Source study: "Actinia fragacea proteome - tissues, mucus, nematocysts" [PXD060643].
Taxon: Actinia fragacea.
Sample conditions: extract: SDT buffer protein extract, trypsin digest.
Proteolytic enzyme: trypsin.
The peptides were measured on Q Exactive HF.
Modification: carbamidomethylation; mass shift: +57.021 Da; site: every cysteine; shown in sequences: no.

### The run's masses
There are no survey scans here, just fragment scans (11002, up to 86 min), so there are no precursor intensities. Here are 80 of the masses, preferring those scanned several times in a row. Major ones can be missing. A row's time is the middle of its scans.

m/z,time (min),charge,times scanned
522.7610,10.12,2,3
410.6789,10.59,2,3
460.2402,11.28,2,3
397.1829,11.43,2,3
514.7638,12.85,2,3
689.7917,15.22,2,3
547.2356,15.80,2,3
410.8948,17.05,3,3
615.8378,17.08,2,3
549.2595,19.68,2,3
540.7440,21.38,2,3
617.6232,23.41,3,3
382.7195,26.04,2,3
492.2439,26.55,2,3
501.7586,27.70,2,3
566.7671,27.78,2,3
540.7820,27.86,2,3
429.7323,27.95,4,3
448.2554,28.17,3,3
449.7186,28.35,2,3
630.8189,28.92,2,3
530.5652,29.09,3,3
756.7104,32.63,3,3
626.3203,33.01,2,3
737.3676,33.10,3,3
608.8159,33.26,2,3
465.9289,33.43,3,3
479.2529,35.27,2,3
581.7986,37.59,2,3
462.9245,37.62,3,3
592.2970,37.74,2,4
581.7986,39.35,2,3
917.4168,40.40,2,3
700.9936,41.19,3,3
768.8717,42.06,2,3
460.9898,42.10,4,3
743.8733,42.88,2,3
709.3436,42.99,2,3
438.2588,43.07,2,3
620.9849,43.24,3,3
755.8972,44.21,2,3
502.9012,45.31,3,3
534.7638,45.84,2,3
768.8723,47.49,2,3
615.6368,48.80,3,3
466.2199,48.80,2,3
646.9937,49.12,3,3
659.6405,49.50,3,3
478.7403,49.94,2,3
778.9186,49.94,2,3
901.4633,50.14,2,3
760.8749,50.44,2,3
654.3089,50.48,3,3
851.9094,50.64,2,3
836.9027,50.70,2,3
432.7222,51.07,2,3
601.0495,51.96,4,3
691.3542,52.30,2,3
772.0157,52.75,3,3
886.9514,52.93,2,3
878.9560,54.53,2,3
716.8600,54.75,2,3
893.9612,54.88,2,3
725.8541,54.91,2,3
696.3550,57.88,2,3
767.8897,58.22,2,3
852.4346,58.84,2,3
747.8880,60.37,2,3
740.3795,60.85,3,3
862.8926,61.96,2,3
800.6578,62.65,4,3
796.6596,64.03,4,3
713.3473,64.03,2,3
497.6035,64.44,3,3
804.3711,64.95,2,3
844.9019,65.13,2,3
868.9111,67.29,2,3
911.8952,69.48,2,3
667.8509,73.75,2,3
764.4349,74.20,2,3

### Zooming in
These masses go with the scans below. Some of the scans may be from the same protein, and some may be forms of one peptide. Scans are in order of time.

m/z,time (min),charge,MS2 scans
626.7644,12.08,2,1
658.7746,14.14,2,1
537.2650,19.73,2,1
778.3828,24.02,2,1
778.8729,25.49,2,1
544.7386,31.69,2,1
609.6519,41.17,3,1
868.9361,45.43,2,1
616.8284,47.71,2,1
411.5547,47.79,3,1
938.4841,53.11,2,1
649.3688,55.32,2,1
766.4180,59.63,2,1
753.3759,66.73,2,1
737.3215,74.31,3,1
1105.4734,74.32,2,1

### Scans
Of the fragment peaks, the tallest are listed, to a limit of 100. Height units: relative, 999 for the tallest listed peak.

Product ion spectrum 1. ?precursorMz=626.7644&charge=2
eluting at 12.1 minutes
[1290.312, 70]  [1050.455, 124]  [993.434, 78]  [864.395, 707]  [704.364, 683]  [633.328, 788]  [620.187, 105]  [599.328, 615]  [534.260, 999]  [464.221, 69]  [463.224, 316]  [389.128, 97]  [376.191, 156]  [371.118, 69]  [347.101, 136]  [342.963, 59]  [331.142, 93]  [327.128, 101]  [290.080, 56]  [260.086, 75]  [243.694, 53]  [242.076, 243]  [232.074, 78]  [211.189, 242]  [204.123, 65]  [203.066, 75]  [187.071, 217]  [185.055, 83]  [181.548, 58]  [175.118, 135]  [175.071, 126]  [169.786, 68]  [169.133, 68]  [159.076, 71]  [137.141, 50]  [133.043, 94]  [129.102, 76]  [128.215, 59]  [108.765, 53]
Fragment matches: none
Proposed peptide: unassigned

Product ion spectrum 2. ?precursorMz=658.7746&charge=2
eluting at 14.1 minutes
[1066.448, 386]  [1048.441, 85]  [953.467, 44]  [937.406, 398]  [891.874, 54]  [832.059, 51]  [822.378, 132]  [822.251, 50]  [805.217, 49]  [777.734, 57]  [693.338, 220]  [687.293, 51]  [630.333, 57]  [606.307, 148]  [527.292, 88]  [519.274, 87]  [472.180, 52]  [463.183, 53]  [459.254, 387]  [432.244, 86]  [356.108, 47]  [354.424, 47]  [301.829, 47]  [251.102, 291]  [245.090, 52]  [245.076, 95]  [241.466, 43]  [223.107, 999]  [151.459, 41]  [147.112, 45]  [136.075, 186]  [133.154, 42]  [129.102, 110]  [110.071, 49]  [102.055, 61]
Fragment matches: imm(E) 102.055, y1-H2O 129.102, imm(Y) 136.075, y1 147.112, a2 223.107, internal ED 245.076, b2 251.102, y4 432.244, y5 519.274, y6 606.307, y7 693.338, y8 822.378, y9 937.406, y10-H2O 1048.441, y10 1066.448
Proposed peptide: SYEDESSSGEVK
P(correct): 0.90
Source protein: Hypoxanthine phosphoribosyltransferase (LOC116301733, A0A6P8IJT1, Actinia tenebrosa)

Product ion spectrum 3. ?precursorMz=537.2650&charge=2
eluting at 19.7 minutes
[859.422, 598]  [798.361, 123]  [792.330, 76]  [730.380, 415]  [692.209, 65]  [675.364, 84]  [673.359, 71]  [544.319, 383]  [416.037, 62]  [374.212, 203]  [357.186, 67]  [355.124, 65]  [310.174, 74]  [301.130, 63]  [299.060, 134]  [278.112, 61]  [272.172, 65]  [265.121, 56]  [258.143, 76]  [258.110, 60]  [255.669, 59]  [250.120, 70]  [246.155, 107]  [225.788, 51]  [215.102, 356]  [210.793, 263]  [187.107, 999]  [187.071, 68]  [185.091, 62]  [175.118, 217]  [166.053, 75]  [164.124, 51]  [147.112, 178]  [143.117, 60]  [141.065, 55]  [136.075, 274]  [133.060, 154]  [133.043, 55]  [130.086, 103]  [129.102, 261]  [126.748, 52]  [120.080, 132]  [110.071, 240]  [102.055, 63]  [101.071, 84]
Fragment matches: imm(Q) 101.071, imm(E) 102.055, y1 175.118, internal EG 187.071, a2 187.107, b2 215.102, y2 246.155, y3-NH3 357.186, y3 374.212, y5 544.319, y6 673.359, y7 730.380, y8 859.422
Proposed peptide: DVEGEGIQAR
P(correct): 0.99
Source protein: Trichohyalin-like isoform X1 (LOC116299023, A0A6P8IDH8, Actinia tenebrosa)

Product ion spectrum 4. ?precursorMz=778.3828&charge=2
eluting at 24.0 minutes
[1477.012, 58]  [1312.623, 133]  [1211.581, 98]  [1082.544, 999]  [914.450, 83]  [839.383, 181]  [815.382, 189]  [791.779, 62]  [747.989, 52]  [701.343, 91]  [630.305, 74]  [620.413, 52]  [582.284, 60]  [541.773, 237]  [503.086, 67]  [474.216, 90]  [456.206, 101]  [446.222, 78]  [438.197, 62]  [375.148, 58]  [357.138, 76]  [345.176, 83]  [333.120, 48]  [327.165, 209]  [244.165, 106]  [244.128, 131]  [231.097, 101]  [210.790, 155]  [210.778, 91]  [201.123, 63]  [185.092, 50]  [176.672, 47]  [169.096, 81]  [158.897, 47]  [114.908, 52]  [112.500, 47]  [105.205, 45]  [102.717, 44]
Fragment matches: internal PA 169.096, internal VT 201.123, internal TE 231.097, b3 244.128, y2 244.165, b4-H2O 327.165, b4 345.176, a5 446.222, b5-H2O 456.206, b5 474.216, y10++ 541.773, internal PAVNAE 582.284, y5 630.305, y6 701.343, y7 815.382, y8 914.450, y10 1082.544, y11 1211.581, y12 1312.623
Proposed peptide: SGVTEPAVNAEQEPK
P(correct): 0.99
Source protein: Neurofilament heavy polypeptide-like (LOC116292347, A0A6P8HI19, Actinia tenebrosa)

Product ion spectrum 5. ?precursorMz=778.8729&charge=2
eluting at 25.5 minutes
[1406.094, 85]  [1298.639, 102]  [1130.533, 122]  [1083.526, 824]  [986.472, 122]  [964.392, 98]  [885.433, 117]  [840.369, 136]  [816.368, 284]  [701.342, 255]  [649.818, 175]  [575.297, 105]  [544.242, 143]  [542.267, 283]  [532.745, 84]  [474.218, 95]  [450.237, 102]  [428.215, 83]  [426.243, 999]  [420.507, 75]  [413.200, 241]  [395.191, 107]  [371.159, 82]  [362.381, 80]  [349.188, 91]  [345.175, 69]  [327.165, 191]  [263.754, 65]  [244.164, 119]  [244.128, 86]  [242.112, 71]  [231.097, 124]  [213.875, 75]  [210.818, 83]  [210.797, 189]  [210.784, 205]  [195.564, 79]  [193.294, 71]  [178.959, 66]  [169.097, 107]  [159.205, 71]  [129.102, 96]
Relative to scan 4, the neutral mass is about 0.98 Da heavier. Recurring here: scan 4's b3, b4, b5, y2 and y6. Moved by the same mass, divided by the ion's charge: that scan's y7 to 816.368, y10 to 1083.526, y10++ to 542.267.
Fragment matches: y1-H2O 129.102, b3 244.128, y2 244.164, b4-H2O 327.165, b4 345.175, b5 474.218, y10++ 542.267, y6 701.342, y7 816.368, y9 986.472, y10 1083.526
Proposed peptide: SGVTEPAVN(deam)AEQEPK
P(correct): 0.98
Source protein: Neurofilament heavy polypeptide-like (LOC116292347, A0A6P8HI19, Actinia tenebrosa)

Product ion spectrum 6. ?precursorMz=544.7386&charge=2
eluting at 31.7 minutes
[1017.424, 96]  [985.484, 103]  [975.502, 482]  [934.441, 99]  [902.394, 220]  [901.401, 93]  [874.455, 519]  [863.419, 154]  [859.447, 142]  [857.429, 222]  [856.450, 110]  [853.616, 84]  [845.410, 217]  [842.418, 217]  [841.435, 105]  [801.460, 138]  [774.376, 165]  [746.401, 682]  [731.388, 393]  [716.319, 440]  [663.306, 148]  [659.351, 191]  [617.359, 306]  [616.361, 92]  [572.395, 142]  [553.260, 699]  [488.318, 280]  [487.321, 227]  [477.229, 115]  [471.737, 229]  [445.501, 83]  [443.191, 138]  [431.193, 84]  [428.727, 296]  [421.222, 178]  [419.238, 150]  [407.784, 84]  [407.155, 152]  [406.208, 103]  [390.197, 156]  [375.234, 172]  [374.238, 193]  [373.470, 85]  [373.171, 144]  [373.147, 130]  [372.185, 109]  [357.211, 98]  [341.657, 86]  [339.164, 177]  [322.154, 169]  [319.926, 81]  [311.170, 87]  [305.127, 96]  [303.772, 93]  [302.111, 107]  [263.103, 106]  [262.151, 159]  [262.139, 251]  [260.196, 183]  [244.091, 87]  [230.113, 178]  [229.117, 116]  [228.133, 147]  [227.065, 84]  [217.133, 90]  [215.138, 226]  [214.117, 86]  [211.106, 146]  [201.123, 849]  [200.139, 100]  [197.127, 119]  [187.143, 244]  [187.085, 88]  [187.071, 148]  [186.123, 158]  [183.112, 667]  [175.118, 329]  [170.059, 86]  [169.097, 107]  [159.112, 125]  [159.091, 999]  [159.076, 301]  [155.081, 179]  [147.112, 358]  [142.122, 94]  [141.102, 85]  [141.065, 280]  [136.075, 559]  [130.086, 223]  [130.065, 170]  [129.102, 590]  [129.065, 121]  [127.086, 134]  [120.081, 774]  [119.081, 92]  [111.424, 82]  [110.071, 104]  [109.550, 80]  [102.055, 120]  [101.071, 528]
Fragment matches: imm(Q) 101.071, y1-H2O 129.102, y1-NH3 130.086, imm(Y) 136.075, y1 147.112, a2 159.076, imm(W) 159.091, b2 187.071, y2 262.139, y3-H2O 372.185, b3 373.147, y3-NH3 373.171, y3 390.197, internal YQD 407.155, y6-NH3++ 443.191, y4 553.260, y5 716.319, y6 902.394, y7 1017.424
Proposed peptide: ADWYYQDK
P(correct): 0.99
Source protein: Uncharacterized protein LOC116288480 isoform X1 (LOC116288480, A0A6P8H6L8, Actinia tenebrosa)

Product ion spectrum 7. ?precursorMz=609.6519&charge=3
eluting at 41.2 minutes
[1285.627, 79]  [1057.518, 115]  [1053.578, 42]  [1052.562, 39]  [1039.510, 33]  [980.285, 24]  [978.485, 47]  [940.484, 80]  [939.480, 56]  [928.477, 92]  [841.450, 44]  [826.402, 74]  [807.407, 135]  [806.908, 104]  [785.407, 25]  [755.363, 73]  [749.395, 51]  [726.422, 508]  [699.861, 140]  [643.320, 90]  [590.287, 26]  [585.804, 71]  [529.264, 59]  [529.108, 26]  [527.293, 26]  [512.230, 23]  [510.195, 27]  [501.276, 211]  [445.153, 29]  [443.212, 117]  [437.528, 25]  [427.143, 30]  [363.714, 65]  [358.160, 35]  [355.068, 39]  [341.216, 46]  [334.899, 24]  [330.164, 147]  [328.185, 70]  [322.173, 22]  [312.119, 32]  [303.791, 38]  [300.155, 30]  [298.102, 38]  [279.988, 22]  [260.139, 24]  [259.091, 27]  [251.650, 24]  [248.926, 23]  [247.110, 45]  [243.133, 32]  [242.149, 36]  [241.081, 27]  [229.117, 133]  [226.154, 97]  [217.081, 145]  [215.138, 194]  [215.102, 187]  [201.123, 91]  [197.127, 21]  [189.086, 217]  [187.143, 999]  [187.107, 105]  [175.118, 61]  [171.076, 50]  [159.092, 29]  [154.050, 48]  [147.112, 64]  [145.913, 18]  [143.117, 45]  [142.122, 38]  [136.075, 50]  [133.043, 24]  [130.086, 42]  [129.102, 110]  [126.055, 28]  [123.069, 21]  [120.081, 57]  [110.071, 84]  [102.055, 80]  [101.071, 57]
Fragment matches: imm(Q) 101.071, imm(E) 102.055, y1 175.118, internal DV-CO 187.107, a2 187.143, internal ES-CO 189.086, b2-H2O 197.127, internal ID-CO 201.123, internal DV 215.102, b2 215.138, internal ES 217.081, internal PK 226.154, internal ID 229.117, internal IE 243.133, internal IDV 328.185, b3 330.164, internal DIE 358.160, y6++ 363.714, internal DVID 443.212, y4 501.276, y9++ 529.264, y10++ 585.804, y11++ 643.320, y12++ 699.861, y6 726.422, y13++ 749.395, y14++ 806.908, y14++ iso1 807.407, y7 841.450, y8 928.477, y9-H2O 1039.510, y9 1057.518, y11 1285.627
Proposed peptide: TIDVIDIESDPKPQTR
P(correct): 0.99
Source protein: Antho-RFamide neuropeptides type 2-like isoform X1 (LOC116295815, A0A6P8I4A8, Actinia tenebrosa)

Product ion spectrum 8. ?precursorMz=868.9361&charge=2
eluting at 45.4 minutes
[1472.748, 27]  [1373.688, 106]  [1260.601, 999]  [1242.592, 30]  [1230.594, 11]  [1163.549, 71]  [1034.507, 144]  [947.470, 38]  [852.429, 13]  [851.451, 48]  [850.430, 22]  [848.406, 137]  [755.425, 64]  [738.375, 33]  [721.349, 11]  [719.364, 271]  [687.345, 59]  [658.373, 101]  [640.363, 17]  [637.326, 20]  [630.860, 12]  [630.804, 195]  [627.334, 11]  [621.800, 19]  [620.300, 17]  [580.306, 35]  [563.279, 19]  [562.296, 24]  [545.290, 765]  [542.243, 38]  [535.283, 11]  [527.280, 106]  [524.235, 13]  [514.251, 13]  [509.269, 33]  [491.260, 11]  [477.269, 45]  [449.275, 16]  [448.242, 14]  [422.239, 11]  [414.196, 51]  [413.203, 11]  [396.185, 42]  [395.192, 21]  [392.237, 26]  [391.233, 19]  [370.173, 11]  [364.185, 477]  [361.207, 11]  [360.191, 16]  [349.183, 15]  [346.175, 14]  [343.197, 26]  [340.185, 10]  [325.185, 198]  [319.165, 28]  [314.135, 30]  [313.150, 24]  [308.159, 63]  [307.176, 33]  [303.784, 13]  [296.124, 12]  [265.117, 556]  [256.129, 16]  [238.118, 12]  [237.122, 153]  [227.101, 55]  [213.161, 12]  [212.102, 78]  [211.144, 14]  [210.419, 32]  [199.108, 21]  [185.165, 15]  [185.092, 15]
Fragment matches: internal PS 185.092, internal VL-CO 185.165, internal PE-CO 199.108, internal LP 211.144, internal VL 213.161, internal PE 227.101, a2 237.122, b2 265.117, internal PES-H2O 296.124, internal PES 314.135, internal LPE 340.185, b3-H2O 346.175, y3 349.183, b3 364.185, internal PESV 413.203, a4 449.275, b4 477.269, y5 535.283, internal PESVE 542.243, y12-H2O++ 621.800, y12++ 630.804, y13++ 687.345, y7 719.364, y8 848.406, y9 947.470, y10 1034.507, y11 1163.549, y12-H2O 1242.592, y12 1260.601, y13 1373.688, y14 1472.748
Proposed peptide: TYVLPESVEPSSVSSR
P(correct): 0.99
Source protein: Heat shock protein beta-6-like (LOC116303826, A0A6P8IQR8, Actinia tenebrosa)

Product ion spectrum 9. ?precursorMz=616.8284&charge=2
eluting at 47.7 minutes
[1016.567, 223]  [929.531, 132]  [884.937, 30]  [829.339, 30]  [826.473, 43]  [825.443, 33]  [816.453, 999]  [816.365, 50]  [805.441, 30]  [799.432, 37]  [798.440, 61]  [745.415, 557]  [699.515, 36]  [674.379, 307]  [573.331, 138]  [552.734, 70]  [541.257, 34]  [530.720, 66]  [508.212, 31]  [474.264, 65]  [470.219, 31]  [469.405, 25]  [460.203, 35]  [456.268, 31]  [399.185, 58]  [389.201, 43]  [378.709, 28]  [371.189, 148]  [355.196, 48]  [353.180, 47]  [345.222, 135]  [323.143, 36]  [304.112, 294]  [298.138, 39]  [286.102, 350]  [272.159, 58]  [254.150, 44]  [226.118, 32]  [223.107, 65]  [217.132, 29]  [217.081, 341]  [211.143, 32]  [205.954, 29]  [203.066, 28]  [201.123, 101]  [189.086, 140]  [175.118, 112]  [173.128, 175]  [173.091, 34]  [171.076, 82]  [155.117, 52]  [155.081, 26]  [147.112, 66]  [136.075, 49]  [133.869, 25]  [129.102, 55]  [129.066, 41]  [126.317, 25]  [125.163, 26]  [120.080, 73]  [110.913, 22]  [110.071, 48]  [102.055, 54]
Fragment matches: imm(E) 102.055, internal AT-H2O 155.081, internal AT 173.091, internal SI-CO 173.128, y1 175.118, a2 189.086, internal SI 201.123, internal DS 203.066, b2 217.081, internal SIA-H2O 254.150, internal SIA 272.159, b3-H2O 286.102, b3 304.112, y3 345.222, b4-H2O 399.185, y9-H2O++ 456.268, b5-H2O 470.219, y4 474.264, b6-H2O 541.257, y5 573.331, y6 674.379, y7 745.415, y8-H2O 798.440, y8-NH3 799.432, y8 816.453, y9 929.531, y10 1016.567
Proposed peptide: TDSIAATVEGLR
P(correct): 0.99
Source protein: Lysosome-associated membrane glycoprotein 5 (LOC116291686, A0A6P8HQ03, Actinia tenebrosa)

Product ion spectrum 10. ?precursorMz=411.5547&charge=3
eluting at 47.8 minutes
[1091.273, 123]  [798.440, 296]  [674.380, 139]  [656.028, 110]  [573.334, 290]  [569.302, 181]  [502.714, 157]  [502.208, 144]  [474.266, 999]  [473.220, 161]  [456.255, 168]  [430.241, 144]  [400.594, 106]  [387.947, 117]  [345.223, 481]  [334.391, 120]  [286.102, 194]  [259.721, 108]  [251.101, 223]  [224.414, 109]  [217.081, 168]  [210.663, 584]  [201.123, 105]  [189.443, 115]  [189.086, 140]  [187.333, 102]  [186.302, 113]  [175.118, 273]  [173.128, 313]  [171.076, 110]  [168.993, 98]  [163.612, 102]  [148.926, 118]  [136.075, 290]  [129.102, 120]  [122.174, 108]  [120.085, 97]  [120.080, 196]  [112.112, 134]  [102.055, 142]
The same neutral mass as scan 9, in a different charge state and at about the same time. The peaks in common include scan 9's b2, y1, y3, y4, y5 and y6.
Fragment matches: imm(E) 102.055, internal SI-CO 173.128, y1 175.118, a2 189.086, internal SI 201.123, b2 217.081, b3-H2O 286.102, y3 345.223, y4-H2O 456.255, y4 474.266, y5 573.334, y6 674.380, y8-H2O 798.440
Proposed peptide: TDSIAATVEGLR
P(correct): 0.99
Source protein: Lysosome-associated membrane glycoprotein 5 (LOC116291686, A0A6P8HQ03, Actinia tenebrosa)

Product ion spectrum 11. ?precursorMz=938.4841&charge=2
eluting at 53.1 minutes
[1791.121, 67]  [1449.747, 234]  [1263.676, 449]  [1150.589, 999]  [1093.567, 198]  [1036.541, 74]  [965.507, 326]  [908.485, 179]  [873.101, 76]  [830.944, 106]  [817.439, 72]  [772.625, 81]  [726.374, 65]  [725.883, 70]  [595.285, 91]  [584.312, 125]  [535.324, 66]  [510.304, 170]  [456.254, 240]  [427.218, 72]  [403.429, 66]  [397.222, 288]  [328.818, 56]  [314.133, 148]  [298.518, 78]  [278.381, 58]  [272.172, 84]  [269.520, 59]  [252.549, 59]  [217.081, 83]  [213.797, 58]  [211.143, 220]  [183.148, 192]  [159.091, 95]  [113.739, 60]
Fragment matches: imm(W) 159.091, internal PI-CO 183.148, internal PI 211.143, b2 217.081, y2 272.172, b3 314.133, internal PIW 397.222, b4 427.218, y4 456.254, internal PIWL 510.304, y5 584.312, b5-H2O 595.285, b6 726.374, y8 908.485, y9 965.507, y10 1036.541, y11 1093.567, y12 1150.589, y13 1263.676, y14 1449.747
Proposed peptide: SEPIWLGGAGPQVQPSPR
P(correct): 0.90
Source protein: Uncharacterized protein LOC116288480 isoform X1 (LOC116288480, A0A6P8H6L8, Actinia tenebrosa)

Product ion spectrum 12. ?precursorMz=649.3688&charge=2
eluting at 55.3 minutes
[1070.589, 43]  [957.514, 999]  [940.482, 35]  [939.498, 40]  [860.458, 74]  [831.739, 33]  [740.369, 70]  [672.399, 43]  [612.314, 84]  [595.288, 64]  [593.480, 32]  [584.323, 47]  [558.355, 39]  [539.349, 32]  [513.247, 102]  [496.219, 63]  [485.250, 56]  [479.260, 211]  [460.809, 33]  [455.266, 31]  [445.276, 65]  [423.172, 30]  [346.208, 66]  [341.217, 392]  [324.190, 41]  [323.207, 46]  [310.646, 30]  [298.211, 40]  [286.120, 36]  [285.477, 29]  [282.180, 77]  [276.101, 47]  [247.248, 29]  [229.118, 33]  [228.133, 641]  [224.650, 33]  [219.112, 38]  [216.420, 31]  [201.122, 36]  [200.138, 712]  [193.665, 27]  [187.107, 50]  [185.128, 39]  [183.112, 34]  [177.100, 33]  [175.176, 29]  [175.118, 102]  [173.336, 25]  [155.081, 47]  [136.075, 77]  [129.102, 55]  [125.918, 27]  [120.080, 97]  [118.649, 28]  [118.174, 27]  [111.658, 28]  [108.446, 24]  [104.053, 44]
Fragment matches: imm(M) 104.053, y1-H2O 129.102, internal PG 155.081, a2 200.138, y2-NH3 201.122, b2 228.133, internal PGM 286.120, b3-H2O 323.207, b3-NH3 324.190, b3 341.217, y3 346.208, y4 445.276, y9++ 479.260, internal PGMNL 513.247, y5 558.355, internal PGMNLV 612.314, y6 672.399, b7 740.369, y8 860.458, y9-NH3 940.482, y9 957.514, y10 1070.589
Proposed peptide: NLIPGMNLVQAK
P(correct): 0.99
Source protein: 39S ribosomal protein L12, mitochondrial-like (LOC116304913, A0A6P8IX02, Actinia tenebrosa)

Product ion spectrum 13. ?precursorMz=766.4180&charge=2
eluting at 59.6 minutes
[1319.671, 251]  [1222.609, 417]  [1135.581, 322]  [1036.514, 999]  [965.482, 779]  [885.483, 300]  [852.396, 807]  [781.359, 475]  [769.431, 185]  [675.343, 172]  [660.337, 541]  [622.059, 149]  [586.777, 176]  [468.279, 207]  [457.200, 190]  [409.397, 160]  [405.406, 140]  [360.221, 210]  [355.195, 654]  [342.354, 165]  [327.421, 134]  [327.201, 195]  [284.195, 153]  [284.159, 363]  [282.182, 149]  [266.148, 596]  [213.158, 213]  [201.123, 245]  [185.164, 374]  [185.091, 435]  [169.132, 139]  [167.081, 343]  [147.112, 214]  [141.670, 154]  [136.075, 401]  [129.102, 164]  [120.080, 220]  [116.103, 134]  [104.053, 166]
Fragment matches: imm(F) 120.080, y1-H2O 129.102, y1 147.112, internal PS-H2O 167.081, internal PS 185.091, a2 185.164, y2-NH3 201.123, b2 213.158, internal PSV-H2O 266.148, internal PSV 284.159, internal VAL 284.195, internal PSVA 355.195, y4 360.221, internal PSVAL 468.279, y13++ 660.337, y7 781.359, y8 852.396, y9 965.482, y10 1036.514, y11 1135.581, y12 1222.609, y13 1319.671
Proposed peptide: VLPSVALANCFAAAK
P(correct): 0.99
Source protein: Uncharacterized protein LOC116302554 (LOC116302554, A0A6P8IME2, Actinia tenebrosa)

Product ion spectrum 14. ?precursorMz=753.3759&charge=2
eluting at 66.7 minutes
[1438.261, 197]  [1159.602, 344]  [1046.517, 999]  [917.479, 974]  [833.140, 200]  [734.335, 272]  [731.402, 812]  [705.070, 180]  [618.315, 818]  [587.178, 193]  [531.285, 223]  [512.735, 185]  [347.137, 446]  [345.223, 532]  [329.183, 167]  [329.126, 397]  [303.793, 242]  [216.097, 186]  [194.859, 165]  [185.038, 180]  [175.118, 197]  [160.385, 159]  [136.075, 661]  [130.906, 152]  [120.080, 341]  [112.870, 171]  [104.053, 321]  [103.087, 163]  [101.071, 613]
Fragment matches: imm(Q) 101.071, imm(M) 104.053, y1 175.118, b3-H2O 329.126, y3 345.223, b3 347.137, y5 531.285, y6 618.315, y7 731.402, y8 917.479, y9 1046.517, y10 1159.602
Proposed peptide: M(ox)AQLEWLSADLGR
P(correct): 0.99
Source protein: Lysosome-associated membrane glycoprotein 5 (LOC116291686, A0A6P8HQ03, Actinia tenebrosa)

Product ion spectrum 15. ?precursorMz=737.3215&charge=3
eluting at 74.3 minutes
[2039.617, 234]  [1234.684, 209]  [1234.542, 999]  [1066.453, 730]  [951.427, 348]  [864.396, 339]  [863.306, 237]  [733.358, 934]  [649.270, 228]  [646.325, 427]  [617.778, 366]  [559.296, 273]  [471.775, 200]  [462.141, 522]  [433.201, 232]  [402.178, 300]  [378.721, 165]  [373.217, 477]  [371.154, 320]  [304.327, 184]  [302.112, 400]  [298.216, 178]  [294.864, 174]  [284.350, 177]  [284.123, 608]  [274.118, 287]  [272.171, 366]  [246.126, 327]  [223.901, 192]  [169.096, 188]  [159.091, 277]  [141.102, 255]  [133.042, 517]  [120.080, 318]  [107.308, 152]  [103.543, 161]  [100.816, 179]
Fragment matches: imm(C(cam)) 133.042, internal PA-CO 141.102, imm(W) 159.091, internal PA 169.096, y2 272.171, a2 274.118, internal PAD 284.123, b2 302.112, internal PADS 371.154, y3 373.217, internal CLQ 402.178, b3 462.141, y4 559.296, y11++ 617.778, y5 646.325, y6 733.358, b6 863.306, y7 864.396, y8 951.427, y9 1066.453, y11 1234.542
Proposed peptide: DWCLQCLPADSMSSWTPR
P(correct): 0.99
Source protein: von Willebrand factor D and EGF domain-containing protein-like (LOC116304055, A0A6P8IRQ8, Actinia tenebrosa)

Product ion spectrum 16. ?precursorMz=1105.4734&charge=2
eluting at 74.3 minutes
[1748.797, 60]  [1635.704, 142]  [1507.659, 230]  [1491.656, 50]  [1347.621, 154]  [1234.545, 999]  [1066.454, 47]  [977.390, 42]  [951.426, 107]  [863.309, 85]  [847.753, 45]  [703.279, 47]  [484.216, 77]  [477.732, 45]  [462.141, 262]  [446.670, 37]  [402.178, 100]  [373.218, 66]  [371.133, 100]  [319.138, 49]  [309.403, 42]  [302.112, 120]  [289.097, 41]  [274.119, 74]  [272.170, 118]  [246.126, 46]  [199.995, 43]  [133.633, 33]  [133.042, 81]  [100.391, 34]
The same neutral mass as scan 15, at another charge and at about the same time. Recurring here: that scan's b2, b3, b6, y2, y3, y8, y9 and y11.
Fragment matches: imm(C(cam)) 133.042, y2 272.170, a2 274.119, internal QC 289.097, b2 302.112, y3 373.218, internal CLQ 402.178, b3 462.141, b5 703.279, b6 863.309, y8 951.426, y9 1066.454, y11 1234.545, y12 1347.621, y13 1507.659, y14 1635.704, y15 1748.797
Proposed peptide: DWCLQCLPADSMSSWTPR
P(correct): 0.99
Source protein: von Willebrand factor D and EGF domain-containing protein-like (LOC116304055, A0A6P8IRQ8, Actinia tenebrosa)

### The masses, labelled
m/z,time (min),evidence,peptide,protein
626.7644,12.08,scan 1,unlabelled,-
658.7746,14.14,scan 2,SYEDESSSGEVK,Hypoxanthine phosphoribosyltransferase (A0A6P8IJT1)
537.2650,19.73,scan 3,DVEGEGIQAR,Trichohyalin-like isoform X1 (A0A6P8IDH8)
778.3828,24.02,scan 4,SGVTEPAVNAEQEPK,Neurofilament heavy polypeptide-like (A0A6P8HI19)
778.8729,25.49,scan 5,SGVTEPAVN(deam)AEQEPK,Neurofilament heavy polypeptide-like (A0A6P8HI19)
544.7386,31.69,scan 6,ADWYYQDK,Uncharacterized protein LOC116288480 isoform X1 (A0A6P8H6L8)
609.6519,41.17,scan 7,TIDVIDIESDPKPQTR,Antho-RFamide neuropeptides type 2-like isoform X1 (A0A6P8I4A8)
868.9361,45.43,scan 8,TYVLPESVEPSSVSSR,Heat shock protein beta-6-like (A0A6P8IQR8)
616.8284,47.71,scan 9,TDSIAATVEGLR,Lysosome-associated membrane glycoprotein 5 (A0A6P8HQ03)
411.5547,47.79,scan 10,TDSIAATVEGLR,Lysosome-associated membrane glycoprotein 5 (A0A6P8HQ03)
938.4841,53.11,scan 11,SEPIWLGGAGPQVQPSPR,Uncharacterized protein LOC116288480 isoform X1 (A0A6P8H6L8)
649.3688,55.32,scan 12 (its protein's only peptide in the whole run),NLIPGMNLVQAK,"39S ribosomal protein L12, mitochondrial-like (A0A6P8IX02) (rests on one peptide)"
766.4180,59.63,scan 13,VLPSVALANCFAAAK,Uncharacterized protein LOC116302554 (A0A6P8IME2)
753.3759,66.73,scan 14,M(ox)AQLEWLSADLGR,Lysosome-associated membrane glycoprotein 5 (A0A6P8HQ03)
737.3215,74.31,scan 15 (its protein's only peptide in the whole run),DWCLQCLPADSMSSWTPR,von Willebrand factor D and EGF domain-containing protein-like (A0A6P8IRQ8) (rests on one peptide)
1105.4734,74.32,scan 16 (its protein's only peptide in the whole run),DWCLQCLPADSMSSWTPR,von Willebrand factor D and EGF domain-containing protein-like (A0A6P8IRQ8) (rests on one peptide)

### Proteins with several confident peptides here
- Scans 6 and 11: 2 peptides of Uncharacterized protein LOC116288480 isoform X1 (LOC116288480, A0A6P8H6L8, Actinia tenebrosa). These scans cover residues 88-95 and 333-350 of its 366 residues.
- Scans 9, 10 and 14: 2 peptides of Lysosome-associated membrane glycoprotein 5 (LOC116291686, A0A6P8HQ03, Actinia tenebrosa). These scans cover residues 324-336 and 348-359 of its 437 residues.